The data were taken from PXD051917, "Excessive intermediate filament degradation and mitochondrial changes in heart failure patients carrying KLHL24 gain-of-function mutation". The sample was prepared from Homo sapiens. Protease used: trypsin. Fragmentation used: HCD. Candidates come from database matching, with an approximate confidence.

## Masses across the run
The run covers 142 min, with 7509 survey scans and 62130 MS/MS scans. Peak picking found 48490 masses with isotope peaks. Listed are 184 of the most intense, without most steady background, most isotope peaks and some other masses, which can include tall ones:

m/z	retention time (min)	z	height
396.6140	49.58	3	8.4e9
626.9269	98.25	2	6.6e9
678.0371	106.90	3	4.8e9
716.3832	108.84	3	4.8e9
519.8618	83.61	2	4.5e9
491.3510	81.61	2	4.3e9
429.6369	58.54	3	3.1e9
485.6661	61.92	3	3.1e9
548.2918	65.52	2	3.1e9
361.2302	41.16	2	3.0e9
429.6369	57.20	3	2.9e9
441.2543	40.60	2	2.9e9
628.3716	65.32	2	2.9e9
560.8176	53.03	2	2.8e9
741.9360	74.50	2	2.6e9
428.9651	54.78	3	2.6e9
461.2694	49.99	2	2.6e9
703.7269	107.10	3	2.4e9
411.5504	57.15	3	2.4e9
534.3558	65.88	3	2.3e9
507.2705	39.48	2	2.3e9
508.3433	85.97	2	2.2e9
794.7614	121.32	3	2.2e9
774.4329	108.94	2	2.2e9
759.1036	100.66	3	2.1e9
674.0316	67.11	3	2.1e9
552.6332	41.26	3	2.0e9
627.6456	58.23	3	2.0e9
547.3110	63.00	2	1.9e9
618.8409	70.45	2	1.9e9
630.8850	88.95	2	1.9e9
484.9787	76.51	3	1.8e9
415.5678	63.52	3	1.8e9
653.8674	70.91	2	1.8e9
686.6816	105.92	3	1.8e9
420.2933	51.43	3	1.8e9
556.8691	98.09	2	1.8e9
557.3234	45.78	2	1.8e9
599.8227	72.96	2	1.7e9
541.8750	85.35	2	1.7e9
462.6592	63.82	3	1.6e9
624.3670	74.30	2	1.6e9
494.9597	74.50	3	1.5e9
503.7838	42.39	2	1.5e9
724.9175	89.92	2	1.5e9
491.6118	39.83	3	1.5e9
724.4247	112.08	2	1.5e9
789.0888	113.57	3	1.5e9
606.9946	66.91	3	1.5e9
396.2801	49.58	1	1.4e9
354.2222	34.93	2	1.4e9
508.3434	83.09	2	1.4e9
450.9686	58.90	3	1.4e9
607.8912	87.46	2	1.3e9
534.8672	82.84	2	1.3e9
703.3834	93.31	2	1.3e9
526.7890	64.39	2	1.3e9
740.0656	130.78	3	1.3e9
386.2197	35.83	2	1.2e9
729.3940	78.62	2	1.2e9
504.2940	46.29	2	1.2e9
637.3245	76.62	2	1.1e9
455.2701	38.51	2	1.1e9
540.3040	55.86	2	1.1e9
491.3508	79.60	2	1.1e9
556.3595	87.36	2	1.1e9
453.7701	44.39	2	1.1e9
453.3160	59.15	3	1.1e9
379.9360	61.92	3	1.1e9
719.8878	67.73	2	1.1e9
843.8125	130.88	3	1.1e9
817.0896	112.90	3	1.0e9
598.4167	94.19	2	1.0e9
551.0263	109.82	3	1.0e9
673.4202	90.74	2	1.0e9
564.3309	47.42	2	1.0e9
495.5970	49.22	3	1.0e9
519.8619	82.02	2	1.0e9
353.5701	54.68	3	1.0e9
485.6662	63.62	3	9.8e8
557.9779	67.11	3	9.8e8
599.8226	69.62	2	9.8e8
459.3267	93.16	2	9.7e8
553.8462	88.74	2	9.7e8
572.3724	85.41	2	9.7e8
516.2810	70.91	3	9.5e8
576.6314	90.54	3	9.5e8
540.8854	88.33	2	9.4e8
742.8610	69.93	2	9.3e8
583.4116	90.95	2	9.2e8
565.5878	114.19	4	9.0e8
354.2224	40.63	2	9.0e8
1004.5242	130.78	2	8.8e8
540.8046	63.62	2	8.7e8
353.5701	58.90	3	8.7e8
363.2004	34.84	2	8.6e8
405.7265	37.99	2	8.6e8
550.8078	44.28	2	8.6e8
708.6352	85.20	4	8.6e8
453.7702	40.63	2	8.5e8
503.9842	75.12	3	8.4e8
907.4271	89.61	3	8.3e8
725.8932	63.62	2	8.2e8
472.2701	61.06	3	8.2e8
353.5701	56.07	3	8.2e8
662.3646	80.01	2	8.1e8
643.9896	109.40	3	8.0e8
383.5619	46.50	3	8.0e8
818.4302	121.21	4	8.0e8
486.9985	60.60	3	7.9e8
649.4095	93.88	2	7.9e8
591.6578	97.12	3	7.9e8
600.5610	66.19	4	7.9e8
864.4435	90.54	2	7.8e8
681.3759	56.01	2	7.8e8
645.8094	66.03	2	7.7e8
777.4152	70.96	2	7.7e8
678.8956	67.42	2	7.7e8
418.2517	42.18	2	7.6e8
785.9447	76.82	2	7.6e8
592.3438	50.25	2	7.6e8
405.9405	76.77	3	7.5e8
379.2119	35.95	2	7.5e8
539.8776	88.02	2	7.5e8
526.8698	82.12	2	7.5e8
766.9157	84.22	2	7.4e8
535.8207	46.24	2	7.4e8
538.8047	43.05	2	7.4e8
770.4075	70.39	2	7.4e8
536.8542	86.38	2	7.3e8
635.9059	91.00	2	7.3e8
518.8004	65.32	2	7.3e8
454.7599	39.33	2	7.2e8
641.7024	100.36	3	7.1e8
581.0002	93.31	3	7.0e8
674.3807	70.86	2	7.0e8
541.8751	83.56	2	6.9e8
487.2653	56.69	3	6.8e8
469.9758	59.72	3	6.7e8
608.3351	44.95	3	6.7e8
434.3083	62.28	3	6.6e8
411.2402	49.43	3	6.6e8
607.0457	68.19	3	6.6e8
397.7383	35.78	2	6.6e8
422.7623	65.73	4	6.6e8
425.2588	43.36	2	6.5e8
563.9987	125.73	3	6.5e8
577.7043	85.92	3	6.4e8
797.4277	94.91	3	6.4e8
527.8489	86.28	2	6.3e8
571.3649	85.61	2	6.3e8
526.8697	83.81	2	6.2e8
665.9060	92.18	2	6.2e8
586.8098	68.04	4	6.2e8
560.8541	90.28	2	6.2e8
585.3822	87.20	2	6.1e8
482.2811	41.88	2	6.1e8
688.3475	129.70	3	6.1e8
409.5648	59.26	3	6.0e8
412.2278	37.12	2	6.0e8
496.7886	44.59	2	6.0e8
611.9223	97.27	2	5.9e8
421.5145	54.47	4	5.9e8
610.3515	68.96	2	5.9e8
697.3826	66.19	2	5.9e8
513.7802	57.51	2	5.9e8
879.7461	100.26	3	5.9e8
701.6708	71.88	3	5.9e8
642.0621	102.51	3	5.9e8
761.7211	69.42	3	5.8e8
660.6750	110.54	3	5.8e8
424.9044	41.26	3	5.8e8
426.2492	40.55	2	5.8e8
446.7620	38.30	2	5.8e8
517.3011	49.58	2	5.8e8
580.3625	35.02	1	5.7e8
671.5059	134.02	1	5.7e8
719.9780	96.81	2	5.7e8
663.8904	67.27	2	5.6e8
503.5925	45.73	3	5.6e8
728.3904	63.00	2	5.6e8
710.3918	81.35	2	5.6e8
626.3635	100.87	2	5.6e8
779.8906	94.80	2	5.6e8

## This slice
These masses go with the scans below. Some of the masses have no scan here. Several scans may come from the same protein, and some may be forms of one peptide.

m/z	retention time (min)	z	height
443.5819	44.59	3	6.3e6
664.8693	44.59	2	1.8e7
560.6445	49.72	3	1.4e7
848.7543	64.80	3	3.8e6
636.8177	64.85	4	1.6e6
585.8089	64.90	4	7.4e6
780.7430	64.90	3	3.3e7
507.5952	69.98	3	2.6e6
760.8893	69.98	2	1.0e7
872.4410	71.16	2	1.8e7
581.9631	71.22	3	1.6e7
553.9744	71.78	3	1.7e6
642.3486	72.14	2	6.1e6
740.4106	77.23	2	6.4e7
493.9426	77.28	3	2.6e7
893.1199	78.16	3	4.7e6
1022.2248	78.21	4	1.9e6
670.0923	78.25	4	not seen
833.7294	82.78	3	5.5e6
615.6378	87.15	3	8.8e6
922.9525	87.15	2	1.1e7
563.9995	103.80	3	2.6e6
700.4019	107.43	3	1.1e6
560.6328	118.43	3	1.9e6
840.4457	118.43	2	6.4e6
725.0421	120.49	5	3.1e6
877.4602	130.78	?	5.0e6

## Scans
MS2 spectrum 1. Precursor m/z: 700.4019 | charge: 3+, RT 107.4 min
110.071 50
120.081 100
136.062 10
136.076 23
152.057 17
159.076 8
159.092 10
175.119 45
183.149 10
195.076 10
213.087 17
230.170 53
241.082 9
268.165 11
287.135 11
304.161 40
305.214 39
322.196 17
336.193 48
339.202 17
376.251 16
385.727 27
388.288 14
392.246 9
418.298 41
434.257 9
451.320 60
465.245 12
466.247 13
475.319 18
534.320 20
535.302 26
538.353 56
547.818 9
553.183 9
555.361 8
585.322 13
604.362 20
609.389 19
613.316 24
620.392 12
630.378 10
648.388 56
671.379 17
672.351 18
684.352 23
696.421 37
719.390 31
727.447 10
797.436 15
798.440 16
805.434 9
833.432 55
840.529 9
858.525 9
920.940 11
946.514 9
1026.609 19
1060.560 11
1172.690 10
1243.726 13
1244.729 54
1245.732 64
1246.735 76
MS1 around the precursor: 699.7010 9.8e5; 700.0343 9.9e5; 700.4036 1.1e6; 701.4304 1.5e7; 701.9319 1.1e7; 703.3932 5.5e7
Proposed peptides:
- [+304.2071]-AASHVLQTVWSYK[+304.2071] with an M+1 precursor 20%
- [+304.2071]-LGPGRPRYSFLDLFR with an M+1 precursor 15%
Peak assignments under the best match: 110.071 [Imm-H] | 136.076 [Imm-Y] | 159.092 [Imm-W] | 305.214 [tag ion] | 336.193 [b(4)++] | 376.251 [b(1)] | 385.727 [b(5)++] | 451.320 [y(1)] | 534.320 [b(3)] | 535.302 [y(6)-H2O++] | 547.818 [b(8)-H2O++] | 671.379 [b(4)]

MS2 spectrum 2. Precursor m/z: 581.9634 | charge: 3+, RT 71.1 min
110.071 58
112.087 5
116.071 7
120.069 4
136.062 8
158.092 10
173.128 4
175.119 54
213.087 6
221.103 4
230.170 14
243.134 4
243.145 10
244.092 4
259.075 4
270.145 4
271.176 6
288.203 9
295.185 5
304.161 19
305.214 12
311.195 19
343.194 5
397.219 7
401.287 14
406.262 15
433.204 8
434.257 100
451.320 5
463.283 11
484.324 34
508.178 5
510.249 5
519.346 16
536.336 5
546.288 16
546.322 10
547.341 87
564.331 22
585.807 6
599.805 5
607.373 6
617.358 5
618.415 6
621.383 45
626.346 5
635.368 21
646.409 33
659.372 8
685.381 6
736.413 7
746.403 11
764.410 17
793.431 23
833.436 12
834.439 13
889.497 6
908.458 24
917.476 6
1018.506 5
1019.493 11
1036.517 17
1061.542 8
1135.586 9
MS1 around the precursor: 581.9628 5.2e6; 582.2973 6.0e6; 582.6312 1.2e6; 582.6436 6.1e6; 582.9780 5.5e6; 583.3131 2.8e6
Proposed peptides:
- [+304.2071]-TGTAEM[+15.9949]SSILEER 99%
Peak assignments: 112.087 [Imm-R-NH3] | 158.092 [y(1)-NH3] | 175.119 [y(1)] | 304.161 [y(2)] | 305.214 [tag ion] | 406.262 [b(1)] | 433.204 [y(3)] | 463.283 [b(2)] | 536.336 [a(3)] | 546.288 [y(4)] | 546.322 [b(3)-H2O] | 564.331 [b(3)] | 607.373 [a(4)] | 617.358 [b(4)-H2O] | 635.368 [b(4)] | 659.372 [y(5)] | 736.413 [a(5)] | 746.403 [y(6)] | 764.410 [b(5)] | 833.436 [y(7)]

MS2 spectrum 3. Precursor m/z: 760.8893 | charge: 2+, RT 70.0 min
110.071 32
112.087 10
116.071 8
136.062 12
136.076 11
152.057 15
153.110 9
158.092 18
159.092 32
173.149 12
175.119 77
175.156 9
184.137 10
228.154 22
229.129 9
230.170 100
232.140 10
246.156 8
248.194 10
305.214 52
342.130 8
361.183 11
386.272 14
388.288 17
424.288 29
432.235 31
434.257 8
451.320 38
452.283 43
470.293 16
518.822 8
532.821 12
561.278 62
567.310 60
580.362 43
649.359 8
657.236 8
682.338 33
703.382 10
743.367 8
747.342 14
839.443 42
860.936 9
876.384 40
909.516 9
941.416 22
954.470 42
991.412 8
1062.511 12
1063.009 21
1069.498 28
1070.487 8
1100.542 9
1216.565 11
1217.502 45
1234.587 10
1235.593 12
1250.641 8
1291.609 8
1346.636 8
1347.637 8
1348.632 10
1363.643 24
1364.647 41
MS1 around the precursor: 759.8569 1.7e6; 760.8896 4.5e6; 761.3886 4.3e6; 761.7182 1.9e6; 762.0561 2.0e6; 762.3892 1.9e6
Proposed peptides:
- [+304.2071]-FN[+0.9840]DGSDEK[+304.2071] 99%
Peak assignments: 305.214 [tag ion] | 424.288 [a(1)] | 451.320 [y(1)] | 452.283 [b(1)] | 567.310 [b(2)] | 580.362 [y(2)] | 682.338 [b(3)] | 839.443 [y(5)] | 941.416 [b(6)] | 954.470 [y(6)] | 1069.498 [y(7)]

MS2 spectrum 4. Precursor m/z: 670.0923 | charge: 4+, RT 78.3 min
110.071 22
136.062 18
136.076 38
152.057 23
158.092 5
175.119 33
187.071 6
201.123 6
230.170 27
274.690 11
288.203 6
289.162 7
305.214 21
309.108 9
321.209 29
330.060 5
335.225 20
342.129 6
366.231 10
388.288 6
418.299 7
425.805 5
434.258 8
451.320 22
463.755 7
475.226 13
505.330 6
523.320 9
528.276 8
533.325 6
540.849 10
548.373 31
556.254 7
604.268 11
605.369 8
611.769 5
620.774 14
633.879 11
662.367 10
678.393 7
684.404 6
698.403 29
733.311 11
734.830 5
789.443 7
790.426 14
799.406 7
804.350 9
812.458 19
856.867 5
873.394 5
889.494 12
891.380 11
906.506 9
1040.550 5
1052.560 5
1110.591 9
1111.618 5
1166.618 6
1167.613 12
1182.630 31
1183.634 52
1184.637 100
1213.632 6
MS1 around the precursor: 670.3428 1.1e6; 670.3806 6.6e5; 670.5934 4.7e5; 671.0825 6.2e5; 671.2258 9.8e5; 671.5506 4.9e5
Proposed peptides:
- [+304.2071]-LK[+304.2071]TEEGEIDYSAEEGENR 99%
Peak assignments: 136.076 [Imm-Y] | 158.092 [y(1)-NH3] | 175.119 [y(1)] | 289.162 [y(2)] | 305.214 [tag ion] | 418.299 [b(1)] | 425.805 [b(2)++] | 475.226 [y(4)] | 540.849 [b(4)++] | 604.268 [y(5)] | 605.369 [b(5)++] | 633.879 [b(6)++] | 698.403 [b(7)++] | 733.311 [y(6)] | 804.350 [y(7)] | 812.458 [b(9)++] | 891.380 [y(8)]

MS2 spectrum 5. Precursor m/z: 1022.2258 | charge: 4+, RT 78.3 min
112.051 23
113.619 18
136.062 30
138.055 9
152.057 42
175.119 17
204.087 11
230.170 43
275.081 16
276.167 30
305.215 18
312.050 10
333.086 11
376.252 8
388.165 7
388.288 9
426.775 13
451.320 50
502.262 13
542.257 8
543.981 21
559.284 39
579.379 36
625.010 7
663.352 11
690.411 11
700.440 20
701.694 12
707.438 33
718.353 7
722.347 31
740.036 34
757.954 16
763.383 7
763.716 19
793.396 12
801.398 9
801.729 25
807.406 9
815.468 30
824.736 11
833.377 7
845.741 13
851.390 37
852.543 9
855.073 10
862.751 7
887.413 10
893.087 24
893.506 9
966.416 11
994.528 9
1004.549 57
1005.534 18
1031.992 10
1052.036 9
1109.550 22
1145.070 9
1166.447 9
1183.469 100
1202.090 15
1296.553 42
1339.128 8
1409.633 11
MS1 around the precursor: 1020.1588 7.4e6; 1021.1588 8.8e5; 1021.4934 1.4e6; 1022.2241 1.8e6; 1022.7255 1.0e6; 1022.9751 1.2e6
Proposed peptides:
- [+304.2071]-K[+304.2071]DK[+304.2071]DDDGGEDDDANC[+57.0215]NLIC[+57.0215]GDEYGPETR 99%
Peak assignments: 175.119 [y(1)] | 275.081 [int(NC[+57.0215])] | 276.167 [y(2)] | 305.215 [tag ion] | 333.086 [int(C[+57.0215]GD)] | 388.165 [int(C[+57.0215]NL)] | 426.775 [b(2)++] | 502.262 [y(4)] | 542.257 [y(5)-NH3] | 543.981 [b(6)+++] | 559.284 [y(5)] | 625.010 [b(9)+++] | 663.352 [b(10)+++] | 700.440 [b(4)++] | 701.694 [b(11)+++] | 722.347 [y(6)] | 740.036 [b(12)+++] | 757.954 [b(5)++] | 763.716 [b(13)+++] | 801.729 [b(14)+++] | 815.468 [b(6)++] | 833.377 [y(7)-H2O] | 851.390 [y(7)] | 852.543 [b(2)] | 855.073 [b(15)+++] | 893.087 [b(16)+++] | 966.416 [y(8)] | 994.528 [b(10)++] | 1052.036 [b(11)++] | 1109.550 [b(12)++] | 1145.070 [b(13)++] | 1166.447 [y(10)-NH3] | 1183.469 [y(10)] | 1202.090 [b(14)++] | 1296.553 [y(11)] | 1339.128 [b(16)++] | 1409.633 [y(12)]

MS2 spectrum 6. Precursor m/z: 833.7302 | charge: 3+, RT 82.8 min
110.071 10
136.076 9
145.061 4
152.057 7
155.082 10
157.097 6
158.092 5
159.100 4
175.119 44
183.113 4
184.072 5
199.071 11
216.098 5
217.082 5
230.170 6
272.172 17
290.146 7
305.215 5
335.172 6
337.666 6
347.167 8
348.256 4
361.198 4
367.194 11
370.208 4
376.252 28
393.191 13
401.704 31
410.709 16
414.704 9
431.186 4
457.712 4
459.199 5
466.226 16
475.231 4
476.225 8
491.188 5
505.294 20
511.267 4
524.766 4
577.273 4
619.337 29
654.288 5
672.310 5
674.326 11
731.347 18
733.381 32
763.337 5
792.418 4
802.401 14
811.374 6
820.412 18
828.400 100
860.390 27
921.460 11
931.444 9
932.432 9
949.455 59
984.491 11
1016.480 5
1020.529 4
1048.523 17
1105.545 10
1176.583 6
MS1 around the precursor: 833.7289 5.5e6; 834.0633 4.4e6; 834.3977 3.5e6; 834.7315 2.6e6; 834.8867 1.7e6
Proposed peptides: unidentified

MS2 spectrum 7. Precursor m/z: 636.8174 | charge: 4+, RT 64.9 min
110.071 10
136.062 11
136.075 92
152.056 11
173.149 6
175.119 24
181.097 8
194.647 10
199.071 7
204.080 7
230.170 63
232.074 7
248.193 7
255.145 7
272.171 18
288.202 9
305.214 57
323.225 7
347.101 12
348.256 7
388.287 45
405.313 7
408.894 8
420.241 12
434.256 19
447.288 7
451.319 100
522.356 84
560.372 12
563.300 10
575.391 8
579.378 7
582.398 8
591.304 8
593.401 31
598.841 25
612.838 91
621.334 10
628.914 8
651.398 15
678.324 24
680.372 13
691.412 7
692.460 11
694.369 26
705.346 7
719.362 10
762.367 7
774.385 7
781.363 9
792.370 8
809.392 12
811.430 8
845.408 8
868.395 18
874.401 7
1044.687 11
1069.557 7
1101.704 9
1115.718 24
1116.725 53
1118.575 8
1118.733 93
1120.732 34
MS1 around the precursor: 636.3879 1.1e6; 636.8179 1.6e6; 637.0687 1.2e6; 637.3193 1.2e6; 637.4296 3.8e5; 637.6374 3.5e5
Proposed peptides:
- [+304.2071]-EEDNK[+304.2071]YC[+57.0215]ADC[+57.0215]EAK[+304.2071] 99%
Peak assignments: 136.075 [Imm-Y] | 305.214 [tag ion] | 347.101 [int(C[+57.0215]AD)] | 434.256 [b(1)] | 451.319 [y(1)] | 522.356 [y(2)] | 563.300 [b(2)] | 612.838 [b(5)++] | 651.398 [y(3)] | 678.324 [b(3)] | 694.369 [b(6)++] | 774.385 [b(7)++] | 792.370 [b(4)] | 811.430 [y(4)]

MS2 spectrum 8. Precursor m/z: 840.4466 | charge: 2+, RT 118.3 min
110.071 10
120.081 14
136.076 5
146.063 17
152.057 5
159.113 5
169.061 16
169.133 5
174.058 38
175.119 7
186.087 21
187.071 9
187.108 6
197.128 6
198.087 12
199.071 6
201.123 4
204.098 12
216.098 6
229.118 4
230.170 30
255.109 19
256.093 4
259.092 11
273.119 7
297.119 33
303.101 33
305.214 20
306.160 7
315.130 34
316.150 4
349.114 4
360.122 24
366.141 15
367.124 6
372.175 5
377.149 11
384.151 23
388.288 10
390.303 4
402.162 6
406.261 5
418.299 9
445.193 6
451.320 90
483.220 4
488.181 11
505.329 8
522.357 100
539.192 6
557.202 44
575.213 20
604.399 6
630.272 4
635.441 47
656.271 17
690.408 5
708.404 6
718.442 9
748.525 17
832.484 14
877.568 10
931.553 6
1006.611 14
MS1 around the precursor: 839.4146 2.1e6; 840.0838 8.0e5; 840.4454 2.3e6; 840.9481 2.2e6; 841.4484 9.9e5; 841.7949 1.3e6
Proposed peptides:
- [+42.0106]-MEGQSVEELLAK[+304.2071] 99%
Peak assignments: 146.063 [a(1)] | 159.113 [int(SV-CO)] | 169.061 [int(EG-H2O)] | 174.058 [b(1)] | 186.087 [int(GQ)] | 187.071 [int(EG)] | 187.108 [int(SV)] | 198.087 [int(QS-H2O)] | 201.123 [int(VE-CO)] | 216.098 [int(QS)] | 229.118 [int(VE)] | 255.109 [int(GQS-H2O)] | 259.092 [int(EE)] | 273.119 [int(GQS)] | 297.119 [int(EGQ-H2O)] | 303.101 [b(2)] | 305.214 [tag ion] | 315.130 [int(EGQ)] | 316.150 [int(SVE)] | 360.122 [b(3)] | 372.175 [int(EEL)] | 402.162 [int(EGQS)] | 445.193 [int(SVEE)] | 451.320 [y(1)] | 488.181 [b(4)] | 505.329 [y(2)-NH3] | 522.357 [y(2)] | 557.202 [b(5)-H2O] | 575.213 [b(5)] | 635.441 [y(3)] | 656.271 [b(6)-H2O] | 748.525 [y(4)] | 877.568 [y(5)] | 1006.611 [y(6)]

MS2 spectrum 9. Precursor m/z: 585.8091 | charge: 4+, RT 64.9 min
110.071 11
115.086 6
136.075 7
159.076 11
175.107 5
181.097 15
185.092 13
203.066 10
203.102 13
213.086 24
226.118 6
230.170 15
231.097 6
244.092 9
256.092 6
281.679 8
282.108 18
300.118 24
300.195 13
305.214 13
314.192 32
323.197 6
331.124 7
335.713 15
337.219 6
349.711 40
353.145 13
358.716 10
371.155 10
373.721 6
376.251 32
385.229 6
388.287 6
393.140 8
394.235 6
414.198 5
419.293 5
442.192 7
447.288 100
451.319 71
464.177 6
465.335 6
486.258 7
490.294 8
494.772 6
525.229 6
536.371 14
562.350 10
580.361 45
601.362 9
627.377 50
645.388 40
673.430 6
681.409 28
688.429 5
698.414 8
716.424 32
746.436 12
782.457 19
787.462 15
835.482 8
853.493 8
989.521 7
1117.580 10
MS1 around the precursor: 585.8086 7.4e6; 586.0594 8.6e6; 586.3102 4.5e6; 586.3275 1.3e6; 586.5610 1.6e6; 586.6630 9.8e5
Proposed peptides:
- [+304.2071]-AAPTAASDQPDSAATTEK[+304.2071] 99%
Peak assignments: 159.076 [int(AS)] | 175.107 [int(TT-CO)] | 185.092 [int(PD-CO)] | 203.066 [int(SD)] | 203.102 [int(TT)] | 213.086 [int(PD)] | 226.118 [int(QP)] | 231.097 [int(TE)] | 244.092 [int(DQ)] | 281.679 [y(2)-H2O++] | 282.108 [int(PDS-H2O)] | 300.118 [int(PDS)] | 305.214 [tag ion] | 331.124 [int(SDQ)] | 371.155 [int(PDSA)] | 376.251 [b(1)] | 419.293 [a(2)] | 442.192 [int(PDSAA)] | 447.288 [b(2)] | 451.319 [y(1)] | 562.350 [y(2)-H2O] | 580.361 [y(2)] | 627.377 [b(4)-H2O] | 645.388 [b(4)] | 681.409 [y(3)] | 688.429 [a(5)] | 698.414 [b(5)-H2O] | 716.424 [b(5)] | 782.457 [y(4)] | 787.462 [b(6)] | 835.482 [y(5)-H2O] | 853.493 [y(5)] | 989.521 [b(8)] | 1117.580 [b(9)]

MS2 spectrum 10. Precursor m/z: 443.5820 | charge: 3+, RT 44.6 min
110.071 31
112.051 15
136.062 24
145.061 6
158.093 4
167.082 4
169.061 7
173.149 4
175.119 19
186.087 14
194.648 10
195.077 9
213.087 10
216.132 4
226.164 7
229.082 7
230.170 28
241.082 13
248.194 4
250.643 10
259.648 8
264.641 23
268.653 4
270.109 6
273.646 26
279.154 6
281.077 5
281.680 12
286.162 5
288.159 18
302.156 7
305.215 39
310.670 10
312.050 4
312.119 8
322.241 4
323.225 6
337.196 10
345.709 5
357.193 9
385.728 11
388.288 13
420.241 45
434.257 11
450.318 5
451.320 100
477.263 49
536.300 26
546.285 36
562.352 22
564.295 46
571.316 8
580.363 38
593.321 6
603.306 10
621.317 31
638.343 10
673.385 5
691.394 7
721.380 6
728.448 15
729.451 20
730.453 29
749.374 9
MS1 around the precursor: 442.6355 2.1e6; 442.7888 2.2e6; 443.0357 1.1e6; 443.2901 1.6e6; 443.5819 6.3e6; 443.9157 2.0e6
Proposed peptides:
- [+304.2071]-DGSGQEK[+304.2071] 99%
Peak assignments: 145.061 [int(GS)] | 158.093 [int(GQ-CO)] | 186.087 [int(GQ)] | 226.164 [y(1)++] | 281.680 [y(2)-H2O++] | 305.215 [tag ion] | 345.709 [y(3)-H2O++] | 420.241 [b(1)] | 451.320 [y(1)] | 477.263 [b(2)] | 536.300 [a(3)] | 546.285 [b(3)-H2O] | 562.352 [y(2)-H2O] | 564.295 [b(3)] | 580.363 [y(2)] | 593.321 [a(4)] | 603.306 [b(4)-H2O] | 621.317 [b(4)] | 691.394 [y(3)-NH3] | 721.380 [a(5)] | 749.374 [b(5)]

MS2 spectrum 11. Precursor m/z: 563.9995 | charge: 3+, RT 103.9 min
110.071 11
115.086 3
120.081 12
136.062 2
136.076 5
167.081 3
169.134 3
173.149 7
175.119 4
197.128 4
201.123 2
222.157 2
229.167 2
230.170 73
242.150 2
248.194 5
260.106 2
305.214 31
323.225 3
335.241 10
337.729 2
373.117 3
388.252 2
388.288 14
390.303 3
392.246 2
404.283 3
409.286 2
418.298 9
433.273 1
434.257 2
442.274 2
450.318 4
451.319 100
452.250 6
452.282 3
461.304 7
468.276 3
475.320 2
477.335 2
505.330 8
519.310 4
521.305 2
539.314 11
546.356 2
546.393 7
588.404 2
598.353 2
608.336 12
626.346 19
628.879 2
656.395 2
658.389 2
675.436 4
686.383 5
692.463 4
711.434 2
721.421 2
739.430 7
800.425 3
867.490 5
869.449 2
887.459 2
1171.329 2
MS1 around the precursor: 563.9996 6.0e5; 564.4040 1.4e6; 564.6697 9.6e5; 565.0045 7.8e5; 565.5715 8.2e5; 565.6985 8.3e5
Proposed peptides:
- [+304.2071]-FSSIQMQLK[+304.2071] 99%
Peak assignments: 120.081 [Imm-F] | 305.214 [tag ion] | 451.319 [y(1)] | 452.282 [b(1)] | 521.305 [b(2)-H2O] | 539.314 [b(2)] | 546.393 [y(2)-H2O] | 598.353 [a(3)] | 608.336 [b(3)-H2O] | 626.346 [b(3)] | 675.436 [y(3)-NH3] | 692.463 [y(3)] | 711.434 [a(4)] | 721.421 [b(4)-H2O] | 739.430 [b(4)] | 867.490 [b(5)]

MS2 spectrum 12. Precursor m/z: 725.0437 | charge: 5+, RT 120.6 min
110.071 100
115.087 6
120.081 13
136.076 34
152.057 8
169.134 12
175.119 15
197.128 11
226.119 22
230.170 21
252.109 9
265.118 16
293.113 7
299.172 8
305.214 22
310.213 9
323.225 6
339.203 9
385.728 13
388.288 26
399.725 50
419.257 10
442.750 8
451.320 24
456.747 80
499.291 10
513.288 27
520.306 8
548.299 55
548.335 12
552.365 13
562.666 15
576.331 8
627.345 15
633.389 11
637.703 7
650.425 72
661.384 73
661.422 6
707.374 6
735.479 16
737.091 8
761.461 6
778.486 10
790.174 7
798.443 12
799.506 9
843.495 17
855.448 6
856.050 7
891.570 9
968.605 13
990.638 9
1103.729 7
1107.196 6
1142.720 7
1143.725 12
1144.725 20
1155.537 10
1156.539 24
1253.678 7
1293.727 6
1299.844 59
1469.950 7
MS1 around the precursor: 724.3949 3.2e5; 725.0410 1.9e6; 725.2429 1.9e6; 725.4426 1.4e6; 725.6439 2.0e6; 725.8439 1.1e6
Proposed peptides:
- [+304.2071]-NELHNLLDK[+304.2071]PQLQGIPVLVLGNK[+304.2071]R 99%
Peak assignments: 110.071 [Imm-H] | 169.134 [int(PV-CO)] | 175.119 [y(1)] | 197.128 [int(PV)] | 226.119 [int(PQ)] | 252.109 [int(HN)] | 299.172 [int(LQG)] | 305.214 [tag ion] | 310.213 [int(IPV)] | 339.203 [int(PQL)] | 399.725 [b(4)++] | 419.257 [b(1)] | 456.747 [b(5)++] | 513.288 [b(6)++] | 520.306 [a(2)] | 548.299 [b(2)] | 548.335 [int(DK[+304.2071])] | 552.365 [y(7)++] | 562.666 [b(9)+++] | 627.345 [b(8)++] | 633.389 [a(3)] | 637.703 [b(11)+++] | 650.425 [y(9)++] | 661.384 [b(3)] | 661.422 [int(LDK[+304.2071])] | 735.479 [y(11)++] | 737.091 [b(14)+++] | 761.461 [y(4)-NH3] | 778.486 [y(4)] | 790.174 [y(16)+++] | 798.443 [b(4)] | 799.506 [y(12)++] | 843.495 [b(9)++] | 856.050 [y(13)++] | 891.570 [y(5)] | 968.605 [y(15)++] | 990.638 [y(6)] | 1103.729 [y(7)] | 1253.678 [b(8)] | 1299.844 [y(9)] | 1469.950 [y(11)]

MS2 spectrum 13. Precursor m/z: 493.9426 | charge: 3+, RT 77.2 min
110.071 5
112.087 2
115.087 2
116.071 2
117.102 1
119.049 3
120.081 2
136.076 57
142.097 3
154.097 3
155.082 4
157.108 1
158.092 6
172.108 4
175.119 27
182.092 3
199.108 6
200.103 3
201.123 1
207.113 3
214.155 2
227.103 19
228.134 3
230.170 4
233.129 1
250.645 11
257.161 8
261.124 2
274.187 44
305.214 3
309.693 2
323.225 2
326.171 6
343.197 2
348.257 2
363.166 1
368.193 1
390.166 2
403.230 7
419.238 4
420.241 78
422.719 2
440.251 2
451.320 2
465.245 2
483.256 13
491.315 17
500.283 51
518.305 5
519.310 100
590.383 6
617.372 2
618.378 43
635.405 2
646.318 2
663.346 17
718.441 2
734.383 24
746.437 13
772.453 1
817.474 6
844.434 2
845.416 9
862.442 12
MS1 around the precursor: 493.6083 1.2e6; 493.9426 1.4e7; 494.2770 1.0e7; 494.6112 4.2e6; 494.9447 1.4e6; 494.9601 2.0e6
Proposed peptides:
- [+304.2071]-DVVQAYPEVR 99%
Peak assignments: 112.087 [Imm-R-NH3] | 136.076 [Imm-Y] | 157.108 [y(1)-H2O] | 158.092 [y(1)-NH3] | 172.108 [int(QA-CO)] | 175.119 [y(1)] | 199.108 [int(PE-CO)] | 200.103 [int(QA)] | 227.103 [int(PE)] | 228.134 [int(VQ)] | 233.129 [int(YP-CO)] | 250.645 [y(4)++] | 257.161 [y(2)-NH3] | 261.124 [int(YP)] | 274.187 [y(2)] | 305.214 [tag ion] | 326.171 [int(PEV)] | 363.166 [int(QAY)] | 390.166 [int(YPE)] | 403.230 [y(3)] | 420.241 [b(1)] | 422.719 [y(7)-H2O++] | 483.256 [y(4)-NH3] | 491.315 [a(2)] | 500.283 [y(4)] | 519.310 [b(2)] | 590.383 [a(3)] | 618.378 [b(3)] | 646.318 [y(5)-NH3] | 663.346 [y(5)] | 718.441 [a(4)] | 734.383 [y(6)] | 746.437 [b(4)] | 817.474 [b(5)] | 844.434 [y(7)-H2O] | 845.416 [y(7)-NH3] | 862.442 [y(7)]

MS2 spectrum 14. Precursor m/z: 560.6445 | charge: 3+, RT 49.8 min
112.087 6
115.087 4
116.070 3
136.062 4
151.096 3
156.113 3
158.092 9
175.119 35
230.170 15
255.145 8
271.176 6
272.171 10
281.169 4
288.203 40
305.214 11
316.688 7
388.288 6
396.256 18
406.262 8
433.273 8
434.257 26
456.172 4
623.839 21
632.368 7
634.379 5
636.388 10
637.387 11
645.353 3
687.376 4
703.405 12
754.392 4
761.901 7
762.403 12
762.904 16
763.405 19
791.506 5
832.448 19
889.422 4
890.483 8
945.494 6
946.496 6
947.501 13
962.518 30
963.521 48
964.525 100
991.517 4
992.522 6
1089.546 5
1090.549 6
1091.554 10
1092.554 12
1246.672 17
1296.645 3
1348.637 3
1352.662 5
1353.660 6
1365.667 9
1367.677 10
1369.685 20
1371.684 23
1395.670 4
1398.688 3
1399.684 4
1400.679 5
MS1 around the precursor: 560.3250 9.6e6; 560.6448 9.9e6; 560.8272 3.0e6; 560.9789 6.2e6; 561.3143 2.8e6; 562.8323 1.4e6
Proposed peptides:
- [+304.2071]-EPNEDSK[+304.2071]PR 99%
Peak assignments: 112.087 [Imm-R-NH3] | 158.092 [y(1)-NH3] | 175.119 [y(1)] | 255.145 [y(2)-NH3] | 272.171 [y(2)] | 305.214 [tag ion] | 396.256 [y(4)++] | 406.262 [a(1)] | 434.257 [b(1)] | 456.172 [int(PNED)] | 623.839 [y(8)++] | 645.353 [b(3)] | 791.506 [y(4)] | 889.422 [b(5)] | 1246.672 [y(8)]

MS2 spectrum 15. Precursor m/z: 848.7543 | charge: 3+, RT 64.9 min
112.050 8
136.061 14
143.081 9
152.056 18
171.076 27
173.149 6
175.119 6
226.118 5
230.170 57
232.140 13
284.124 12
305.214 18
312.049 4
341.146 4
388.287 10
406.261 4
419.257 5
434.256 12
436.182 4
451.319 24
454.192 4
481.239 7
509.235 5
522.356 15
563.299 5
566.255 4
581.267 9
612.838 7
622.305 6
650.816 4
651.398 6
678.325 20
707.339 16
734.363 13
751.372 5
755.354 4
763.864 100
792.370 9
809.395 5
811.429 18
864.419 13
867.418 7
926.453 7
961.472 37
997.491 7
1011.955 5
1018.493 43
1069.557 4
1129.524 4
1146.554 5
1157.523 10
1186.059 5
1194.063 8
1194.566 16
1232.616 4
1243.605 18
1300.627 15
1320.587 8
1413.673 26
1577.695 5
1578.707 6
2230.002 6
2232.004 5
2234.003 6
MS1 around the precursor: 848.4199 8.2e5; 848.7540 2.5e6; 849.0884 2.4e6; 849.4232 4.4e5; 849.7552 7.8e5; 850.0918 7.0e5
Same neutral mass as scan 7, at another charge and at about the same time. The peaks in common include scan 7's b(2), b(3), b(4), b(5)++, y(1), y(2), y(3) and y(4).
Proposed peptides:
- [+304.2071]-EEDNK[+304.2071]YC[+57.0215]ADC[+57.0215]EAK[+304.2071] 99%
Peak assignments: 305.214 [tag ion] | 406.261 [a(1)] | 434.256 [b(1)] | 451.319 [y(1)] | 522.356 [y(2)] | 563.299 [b(2)] | 612.838 [b(5)++] | 651.398 [y(3)] | 678.325 [b(3)] | 792.370 [b(4)] | 811.429 [y(4)] | 867.418 [b(9)++] | 926.453 [y(5)] | 997.491 [y(6)] | 1011.955 [b(11)++] | 1157.523 [y(7)] | 1320.587 [y(8)]

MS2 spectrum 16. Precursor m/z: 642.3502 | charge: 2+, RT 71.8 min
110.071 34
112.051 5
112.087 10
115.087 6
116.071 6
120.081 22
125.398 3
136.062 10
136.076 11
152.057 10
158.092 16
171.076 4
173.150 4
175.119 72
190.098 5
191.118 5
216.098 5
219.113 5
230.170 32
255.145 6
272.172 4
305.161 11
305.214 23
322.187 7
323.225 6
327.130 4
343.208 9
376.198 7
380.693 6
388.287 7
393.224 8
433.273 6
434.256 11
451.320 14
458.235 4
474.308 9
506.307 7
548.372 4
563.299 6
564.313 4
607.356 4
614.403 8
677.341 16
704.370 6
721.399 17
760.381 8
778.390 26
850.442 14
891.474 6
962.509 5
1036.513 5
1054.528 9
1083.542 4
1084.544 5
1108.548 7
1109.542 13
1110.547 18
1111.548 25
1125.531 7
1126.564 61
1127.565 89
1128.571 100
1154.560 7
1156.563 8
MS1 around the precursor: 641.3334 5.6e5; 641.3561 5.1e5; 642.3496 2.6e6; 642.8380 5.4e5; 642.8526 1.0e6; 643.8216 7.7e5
Proposed peptides:
- [+304.2071]-EENTIAFR 99%
Peak assignments: 112.087 [Imm-R-NH3] | 120.081 [Imm-F] | 158.092 [y(1)-NH3] | 175.119 [y(1)] | 305.161 [y(2)-NH3] | 305.214 [tag ion] | 322.187 [y(2)] | 376.198 [y(3)-NH3] | 393.224 [y(3)] | 434.256 [b(1)] | 506.307 [y(4)] | 563.299 [b(2)] | 607.356 [y(5)] | 677.341 [b(3)] | 704.370 [y(6)-NH3] | 721.399 [y(6)] | 760.381 [b(4)-H2O] | 778.390 [b(4)] | 850.442 [y(7)] | 891.474 [b(5)] | 962.509 [b(6)]

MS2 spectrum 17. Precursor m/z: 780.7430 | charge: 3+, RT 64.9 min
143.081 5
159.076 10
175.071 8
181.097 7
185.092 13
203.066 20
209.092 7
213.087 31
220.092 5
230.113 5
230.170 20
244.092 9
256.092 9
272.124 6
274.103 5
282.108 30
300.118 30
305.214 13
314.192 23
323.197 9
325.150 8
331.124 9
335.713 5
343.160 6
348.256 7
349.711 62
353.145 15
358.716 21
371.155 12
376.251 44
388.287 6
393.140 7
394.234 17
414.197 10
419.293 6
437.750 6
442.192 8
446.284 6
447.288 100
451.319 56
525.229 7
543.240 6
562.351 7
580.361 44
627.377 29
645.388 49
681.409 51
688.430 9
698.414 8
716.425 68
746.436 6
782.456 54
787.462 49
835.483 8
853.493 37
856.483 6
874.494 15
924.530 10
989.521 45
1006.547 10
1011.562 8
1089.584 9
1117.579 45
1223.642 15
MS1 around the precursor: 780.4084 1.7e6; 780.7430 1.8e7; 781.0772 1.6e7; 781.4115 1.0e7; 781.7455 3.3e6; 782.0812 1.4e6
Same neutral mass as scan 9, in a different charge state and at about the same time. Recurring here: that scan's b(6), b(8), b(9), y(1), y(2), y(3), y(4) and y(5).
Proposed peptides:
- [+304.2071]-AAPTAASDQPDSAATTEK[+304.2071] 99%
Peak assignments: 143.081 [int(AA)] | 159.076 [int(AS)] | 175.071 [int(SD-CO)] | 185.092 [int(PD-CO)] | 203.066 [int(SD)] | 213.087 [int(PD)] | 230.113 [int(AAS)] | 244.092 [int(DQ)] | 256.092 [int(ASD-H2O)] | 274.103 [int(ASD)] | 282.108 [int(PDS-H2O)] | 300.118 [int(PDS)] | 305.214 [tag ion] | 331.124 [int(SDQ)] | 348.256 [a(1)] | 371.155 [int(PDSA)] | 376.251 [b(1)] | 419.293 [a(2)] | 442.192 [int(PDSAA)] | 447.288 [b(2)] | 451.319 [y(1)] | 543.240 [int(PTAASD)] | 562.351 [y(2)-H2O] | 580.361 [y(2)] | 627.377 [b(4)-H2O] | 645.388 [b(4)] | 681.409 [y(3)] | 688.430 [a(5)] | 698.414 [b(5)-H2O] | 716.425 [b(5)] | 782.456 [y(4)] | 787.462 [b(6)] | 835.483 [y(5)-H2O] | 853.493 [y(5)] | 856.483 [b(7)-H2O] | 874.494 [b(7)] | 924.530 [y(6)] | 989.521 [b(8)] | 1011.562 [y(7)] | 1089.584 [a(9)] | 1117.579 [b(9)] | 1223.642 [y(9)]

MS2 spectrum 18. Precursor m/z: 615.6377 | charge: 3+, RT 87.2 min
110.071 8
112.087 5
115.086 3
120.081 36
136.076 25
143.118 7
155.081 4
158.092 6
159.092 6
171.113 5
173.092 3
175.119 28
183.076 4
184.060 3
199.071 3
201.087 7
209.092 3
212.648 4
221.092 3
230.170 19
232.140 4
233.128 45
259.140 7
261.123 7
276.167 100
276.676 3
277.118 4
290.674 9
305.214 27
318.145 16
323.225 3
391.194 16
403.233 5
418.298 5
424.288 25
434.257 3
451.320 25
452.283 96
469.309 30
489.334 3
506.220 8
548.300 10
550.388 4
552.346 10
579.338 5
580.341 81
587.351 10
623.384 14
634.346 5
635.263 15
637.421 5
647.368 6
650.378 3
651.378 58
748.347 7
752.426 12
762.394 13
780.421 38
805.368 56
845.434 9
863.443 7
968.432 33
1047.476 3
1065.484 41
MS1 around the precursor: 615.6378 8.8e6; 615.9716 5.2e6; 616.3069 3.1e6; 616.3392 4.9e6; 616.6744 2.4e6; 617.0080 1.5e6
Proposed peptides:
- [+304.2071]-FQAEPYGLEDDTR 99%
Peak assignments: 112.087 [Imm-R-NH3] | 120.081 [Imm-F] | 136.076 [Imm-Y] | 143.118 [int(GL-CO)] | 158.092 [y(1)-NH3] | 171.113 [int(GL)] | 173.092 [int(AE-CO)] | 175.119 [y(1)] | 183.076 [int(AE-H2O)] | 201.087 [int(AE)] | 221.092 [int(YG)] | 233.128 [int(PY-CO)] | 259.140 [y(2)-NH3] | 261.123 [int(PY)] | 276.167 [y(2)] | 305.214 [tag ion] | 318.145 [int(PYG)] | 391.194 [y(3)] | 424.288 [a(1)] | 452.283 [b(1)] | 506.220 [y(4)] | 552.346 [a(2)] | 580.341 [b(2)] | 623.384 [a(3)] | 634.346 [b(3)-NH3] | 635.263 [y(5)] | 651.378 [b(3)] | 748.347 [y(6)] | 752.426 [a(4)] | 780.421 [b(4)] | 805.368 [y(7)] | 968.432 [y(8)] | 1047.476 [y(9)-H2O] | 1065.484 [y(9)]

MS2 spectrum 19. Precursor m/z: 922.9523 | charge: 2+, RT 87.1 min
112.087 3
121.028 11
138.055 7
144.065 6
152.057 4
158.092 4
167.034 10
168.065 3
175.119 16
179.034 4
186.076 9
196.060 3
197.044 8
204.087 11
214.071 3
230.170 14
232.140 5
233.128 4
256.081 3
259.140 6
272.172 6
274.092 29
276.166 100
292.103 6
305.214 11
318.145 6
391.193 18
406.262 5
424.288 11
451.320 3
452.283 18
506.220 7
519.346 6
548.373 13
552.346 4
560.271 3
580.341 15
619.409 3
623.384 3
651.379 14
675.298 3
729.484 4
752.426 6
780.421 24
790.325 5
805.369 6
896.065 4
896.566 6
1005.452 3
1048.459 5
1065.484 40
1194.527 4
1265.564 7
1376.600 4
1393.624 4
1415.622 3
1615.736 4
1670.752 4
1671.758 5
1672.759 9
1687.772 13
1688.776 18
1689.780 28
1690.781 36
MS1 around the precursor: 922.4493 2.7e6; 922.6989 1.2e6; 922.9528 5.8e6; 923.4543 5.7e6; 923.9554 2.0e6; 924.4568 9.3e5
Same neutral mass as scan 18, in a different charge state and at about the same time. Recurring here: that scan's b(3), b(4), y(1), y(2), y(3), y(4), y(7) and y(9).
Proposed peptides:
- [+304.2071]-FQAEPYGLEDDTR 99%
Peak assignments: 112.087 [Imm-R-NH3] | 158.092 [y(1)-NH3] | 175.119 [y(1)] | 259.140 [y(2)-NH3] | 276.166 [y(2)] | 305.214 [tag ion] | 318.145 [int(PYG)] | 391.193 [y(3)] | 424.288 [a(1)] | 452.283 [b(1)] | 506.220 [y(4)] | 552.346 [a(2)] | 560.271 [int(PYGLE)] | 580.341 [b(2)] | 623.384 [a(3)] | 651.379 [b(3)] | 675.298 [int(PYGLED)] | 752.426 [a(4)] | 780.421 [b(4)] | 805.369 [y(7)] | 1048.459 [y(9)-NH3] | 1065.484 [y(9)] | 1194.527 [y(10)] | 1265.564 [y(11)] | 1376.600 [y(12)-NH3] | 1393.624 [y(12)]

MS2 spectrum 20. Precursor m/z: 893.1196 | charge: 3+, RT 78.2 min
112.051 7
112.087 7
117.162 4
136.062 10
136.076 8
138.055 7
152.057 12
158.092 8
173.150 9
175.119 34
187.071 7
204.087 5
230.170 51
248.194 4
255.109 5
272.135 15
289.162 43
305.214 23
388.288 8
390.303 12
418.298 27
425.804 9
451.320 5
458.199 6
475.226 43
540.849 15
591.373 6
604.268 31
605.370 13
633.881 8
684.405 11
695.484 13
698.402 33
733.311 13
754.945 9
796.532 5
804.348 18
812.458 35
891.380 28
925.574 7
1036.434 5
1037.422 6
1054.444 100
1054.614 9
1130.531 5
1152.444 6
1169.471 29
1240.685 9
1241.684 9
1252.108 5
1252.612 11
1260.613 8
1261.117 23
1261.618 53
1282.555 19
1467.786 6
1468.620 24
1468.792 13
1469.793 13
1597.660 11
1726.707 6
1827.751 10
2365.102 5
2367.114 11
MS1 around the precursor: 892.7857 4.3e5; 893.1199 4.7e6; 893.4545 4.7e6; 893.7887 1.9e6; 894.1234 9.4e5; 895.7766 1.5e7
Same neutral mass as scan 4, at another charge and at about the same time. The peaks in common include scan 4's b(9)++, y(1), y(2), y(4), y(5), y(6), y(7) and y(8).
Proposed peptides:
- [+304.2071]-LK[+304.2071]TEEGEIDYSAEEGENR 99%
Peak assignments: 112.087 [Imm-R-NH3] | 136.076 [Imm-Y] | 158.092 [y(1)-NH3] | 175.119 [y(1)] | 187.071 [int(EG)] | 272.135 [y(2)-NH3] | 289.162 [y(2)] | 305.214 [tag ion] | 390.303 [a(1)] | 418.298 [b(1)] | 425.804 [b(2)++] | 458.199 [y(4)-NH3] | 475.226 [y(4)] | 540.849 [b(4)++] | 604.268 [y(5)] | 605.370 [b(5)++] | 633.881 [b(6)++] | 698.402 [b(7)++] | 733.311 [y(6)] | 754.945 [b(8)++] | 804.348 [y(7)] | 812.458 [b(9)++] | 891.380 [y(8)] | 1036.434 [y(9)-H2O] | 1037.422 [y(9)-NH3] | 1054.444 [y(9)] | 1130.531 [y(17)++] | 1152.444 [y(10)-NH3] | 1169.471 [y(10)] | 1282.555 [y(11)] | 1468.620 [y(13)] | 1597.660 [y(14)] | 1726.707 [y(15)] | 1827.751 [y(16)]

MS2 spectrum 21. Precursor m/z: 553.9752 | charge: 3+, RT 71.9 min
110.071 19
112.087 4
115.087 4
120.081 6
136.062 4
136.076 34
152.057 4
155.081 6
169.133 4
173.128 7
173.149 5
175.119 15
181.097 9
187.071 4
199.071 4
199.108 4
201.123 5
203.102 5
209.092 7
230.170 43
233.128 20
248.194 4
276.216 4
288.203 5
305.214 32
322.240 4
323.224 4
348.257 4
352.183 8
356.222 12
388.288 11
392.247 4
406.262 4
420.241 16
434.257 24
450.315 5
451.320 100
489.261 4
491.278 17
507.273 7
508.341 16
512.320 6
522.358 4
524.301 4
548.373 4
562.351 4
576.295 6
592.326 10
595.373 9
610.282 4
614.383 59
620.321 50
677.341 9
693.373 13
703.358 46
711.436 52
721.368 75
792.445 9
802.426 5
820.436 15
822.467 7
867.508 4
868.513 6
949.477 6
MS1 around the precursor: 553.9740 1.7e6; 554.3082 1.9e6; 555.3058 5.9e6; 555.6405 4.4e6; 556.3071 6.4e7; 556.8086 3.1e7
Proposed peptides:
- [+304.2071]-EGETVEPYK[+304.2071] 99%
Peak assignments: 136.076 [Imm-Y] | 173.128 [int(TV-CO)] | 187.071 [int(GE)] | 201.123 [int(TV)] | 305.214 [tag ion] | 356.222 [y(3)++] | 406.262 [a(1)] | 434.257 [b(1)] | 451.320 [y(1)] | 491.278 [b(2)] | 592.326 [a(3)] | 614.383 [y(2)] | 620.321 [b(3)] | 693.373 [a(4)] | 703.358 [b(4)-H2O] | 711.436 [y(3)] | 721.368 [b(4)] | 792.445 [a(5)] | 802.426 [b(5)-H2O] | 820.436 [b(5)] | 822.467 [y(4)-H2O] | 949.477 [b(6)]

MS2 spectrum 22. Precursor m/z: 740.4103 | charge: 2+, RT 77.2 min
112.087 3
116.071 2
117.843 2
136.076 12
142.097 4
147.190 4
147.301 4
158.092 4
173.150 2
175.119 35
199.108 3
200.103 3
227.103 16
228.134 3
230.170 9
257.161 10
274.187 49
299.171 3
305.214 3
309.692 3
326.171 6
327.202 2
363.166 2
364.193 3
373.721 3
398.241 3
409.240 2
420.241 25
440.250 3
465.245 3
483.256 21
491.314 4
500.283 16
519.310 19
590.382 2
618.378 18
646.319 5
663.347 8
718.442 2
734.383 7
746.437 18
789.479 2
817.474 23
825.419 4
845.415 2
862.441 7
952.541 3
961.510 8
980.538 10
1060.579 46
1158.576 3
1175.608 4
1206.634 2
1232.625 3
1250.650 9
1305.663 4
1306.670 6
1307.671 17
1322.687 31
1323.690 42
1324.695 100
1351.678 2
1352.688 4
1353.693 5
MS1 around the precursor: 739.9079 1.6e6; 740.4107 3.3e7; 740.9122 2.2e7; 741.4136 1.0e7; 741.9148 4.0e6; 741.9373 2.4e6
The same neutral mass as scan 13, in a different charge state and at about the same time. Recurring here: that scan's b(4), b(5), y(1), y(2), y(4), y(5), y(6) and y(7).
Proposed peptides:
- [+304.2071]-DVVQAYPEVR 99%
Peak assignments: 112.087 [Imm-R-NH3] | 136.076 [Imm-Y] | 158.092 [y(1)-NH3] | 175.119 [y(1)] | 199.108 [int(PE-CO)] | 200.103 [int(QA)] | 227.103 [int(PE)] | 228.134 [int(VQ)] | 257.161 [y(2)-NH3] | 274.187 [y(2)] | 299.171 [int(VQA)] | 305.214 [tag ion] | 326.171 [int(PEV)] | 327.202 [int(VVQ)] | 363.166 [int(QAY)] | 398.241 [int(VVQA)] | 420.241 [b(1)] | 483.256 [y(4)-NH3] | 491.314 [a(2)] | 500.283 [y(4)] | 519.310 [b(2)] | 590.382 [a(3)] | 618.378 [b(3)] | 646.319 [y(5)-NH3] | 663.347 [y(5)] | 718.442 [a(4)] | 734.383 [y(6)] | 746.437 [b(4)] | 789.479 [a(5)] | 817.474 [b(5)] | 845.415 [y(7)-NH3] | 862.441 [y(7)] | 952.541 [a(6)] | 961.510 [y(8)] | 980.538 [b(6)] | 1060.579 [y(9)] | 1206.634 [b(8)]

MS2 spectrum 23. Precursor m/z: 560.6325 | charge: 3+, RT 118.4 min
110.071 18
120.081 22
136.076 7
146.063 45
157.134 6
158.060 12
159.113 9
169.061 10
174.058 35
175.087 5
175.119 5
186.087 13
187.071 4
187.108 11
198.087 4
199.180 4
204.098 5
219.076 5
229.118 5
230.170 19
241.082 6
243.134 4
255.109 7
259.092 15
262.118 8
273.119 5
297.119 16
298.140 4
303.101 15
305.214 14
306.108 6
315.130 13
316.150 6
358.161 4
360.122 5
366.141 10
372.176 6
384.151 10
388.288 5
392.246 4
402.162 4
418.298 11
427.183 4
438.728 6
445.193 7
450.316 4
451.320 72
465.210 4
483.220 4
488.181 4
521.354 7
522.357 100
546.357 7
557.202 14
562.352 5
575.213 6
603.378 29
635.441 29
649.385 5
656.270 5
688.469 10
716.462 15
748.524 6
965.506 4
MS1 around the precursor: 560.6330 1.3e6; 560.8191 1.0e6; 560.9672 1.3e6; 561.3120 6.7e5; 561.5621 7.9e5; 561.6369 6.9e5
Same neutral mass as scan 8, at another charge and at about the same time. Shared peaks include that scan's b(2), b(3), b(4), b(5), y(1), y(2), y(3) and y(4).
Proposed peptides:
- [+42.0106]-MEGQSVEELLAK[+304.2071] 99%
Peak assignments: 146.063 [a(1)] | 159.113 [int(SV-CO)] | 169.061 [int(EG-H2O)] | 174.058 [b(1)] | 186.087 [int(GQ)] | 187.071 [int(EG)] | 187.108 [int(SV)] | 229.118 [int(VE)] | 241.082 [int(EE-H2O)] | 243.134 [int(EL)] | 255.109 [int(GQS-H2O)] | 259.092 [int(EE)] | 273.119 [int(GQS)] | 297.119 [int(EGQ-H2O)] | 298.140 [int(SVE-H2O)] | 303.101 [b(2)] | 305.214 [tag ion] | 315.130 [int(EGQ)] | 316.150 [int(SVE)] | 358.161 [int(VEE)] | 360.122 [b(3)] | 372.176 [int(EEL)] | 402.162 [int(EGQS)] | 445.193 [int(SVEE)] | 451.320 [y(1)] | 488.181 [b(4)] | 522.357 [y(2)] | 557.202 [b(5)-H2O] | 575.213 [b(5)] | 635.441 [y(3)] | 656.270 [b(6)-H2O] | 748.524 [y(4)]

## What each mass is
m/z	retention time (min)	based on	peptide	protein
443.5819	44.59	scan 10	[+304.2071]-DGSGQEK[+304.2071]	RRAS2
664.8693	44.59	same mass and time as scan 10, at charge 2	[+304.2071]-DGSGQEK[+304.2071]	RRAS2
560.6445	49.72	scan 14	[+304.2071]-EPNEDSK[+304.2071]PR	ARVCF
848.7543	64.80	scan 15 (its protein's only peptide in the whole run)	[+304.2071]-EEDNK[+304.2071]YC[+57.0215]ADC[+57.0215]EAK[+304.2071]	SMAP1 (rests on one peptide)
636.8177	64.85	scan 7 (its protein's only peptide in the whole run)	[+304.2071]-EEDNK[+304.2071]YC[+57.0215]ADC[+57.0215]EAK[+304.2071]	SMAP1 (rests on one peptide)
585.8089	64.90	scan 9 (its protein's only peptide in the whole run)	[+304.2071]-AAPTAASDQPDSAATTEK[+304.2071]	PYM1 (rests on one peptide)
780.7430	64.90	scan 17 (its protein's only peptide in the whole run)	[+304.2071]-AAPTAASDQPDSAATTEK[+304.2071]	PYM1 (rests on one peptide)
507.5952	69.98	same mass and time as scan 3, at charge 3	[+304.2071]-FN[+0.9840]DGSDEK[+304.2071]	ATP5F1A
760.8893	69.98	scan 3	[+304.2071]-FN[+0.9840]DGSDEK[+304.2071]	ATP5F1A
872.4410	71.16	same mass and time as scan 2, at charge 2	[+304.2071]-TGTAEM[+15.9949]SSILEER	ATP5F1A
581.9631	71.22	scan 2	[+304.2071]-TGTAEM[+15.9949]SSILEER	ATP5F1A
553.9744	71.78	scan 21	[+304.2071]-EGETVEPYK[+304.2071]	DHX9
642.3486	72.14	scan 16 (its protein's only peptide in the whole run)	[+304.2071]-EENTIAFR	MCOLN1 (rests on one peptide)
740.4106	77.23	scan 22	[+304.2071]-DVVQAYPEVR	DHX9
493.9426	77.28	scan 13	[+304.2071]-DVVQAYPEVR	DHX9
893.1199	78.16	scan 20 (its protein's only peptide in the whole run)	[+304.2071]-LK[+304.2071]TEEGEIDYSAEEGENR	HNRNPLL (rests on one peptide)
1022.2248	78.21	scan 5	[+304.2071]-K[+304.2071]DK[+304.2071]DDDGGEDDDANC[+57.0215]NLIC[+57.0215]GDEYGPETR	DHX9
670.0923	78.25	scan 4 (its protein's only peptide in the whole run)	[+304.2071]-LK[+304.2071]TEEGEIDYSAEEGENR	HNRNPLL (rests on one peptide)
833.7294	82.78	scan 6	not assigned	-
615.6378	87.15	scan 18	[+304.2071]-FQAEPYGLEDDTR	ARVCF
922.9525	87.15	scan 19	[+304.2071]-FQAEPYGLEDDTR	ARVCF
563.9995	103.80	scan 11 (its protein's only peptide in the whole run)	[+304.2071]-FSSIQMQLK[+304.2071]	PBX1 (or a close relative) (rests on one peptide)
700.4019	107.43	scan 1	[+304.2071]-AASHVLQTVWSYK[+304.2071] with an M+1 precursor (only a guess)	ARVCF, if the peptide is right
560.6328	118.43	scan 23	[+42.0106]-MEGQSVEELLAK[+304.2071]	RRS1
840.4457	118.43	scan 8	[+42.0106]-MEGQSVEELLAK[+304.2071]	RRS1
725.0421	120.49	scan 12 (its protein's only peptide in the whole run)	[+304.2071]-NELHNLLDK[+304.2071]PQLQGIPVLVLGNK[+304.2071]R	ARL8A (or a close relative) (rests on one peptide)
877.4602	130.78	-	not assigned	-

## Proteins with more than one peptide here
- Scans 2 and 3: 2 peptides of ATP synthase F(1) complex subunit alpha, mitochondrial (ATP5F1A, P25705). These scans cover residues 46-58 and 232-239 of its 553 residues.
- Scans 5, 13, 21 and 22: 3 peptides of ATP-dependent RNA helicase A (DHX9, Q08211). These scans cover residues 267-275, 529-538 and 594-621 of its 1270 residues.
- Scans 14, 18 and 19: 2 peptides of Splicing regulator ARVCF (ARVCF, O00192). These scans cover residues 254-266 and 503-511 of its 962 residues. Scan 1 may belong here too.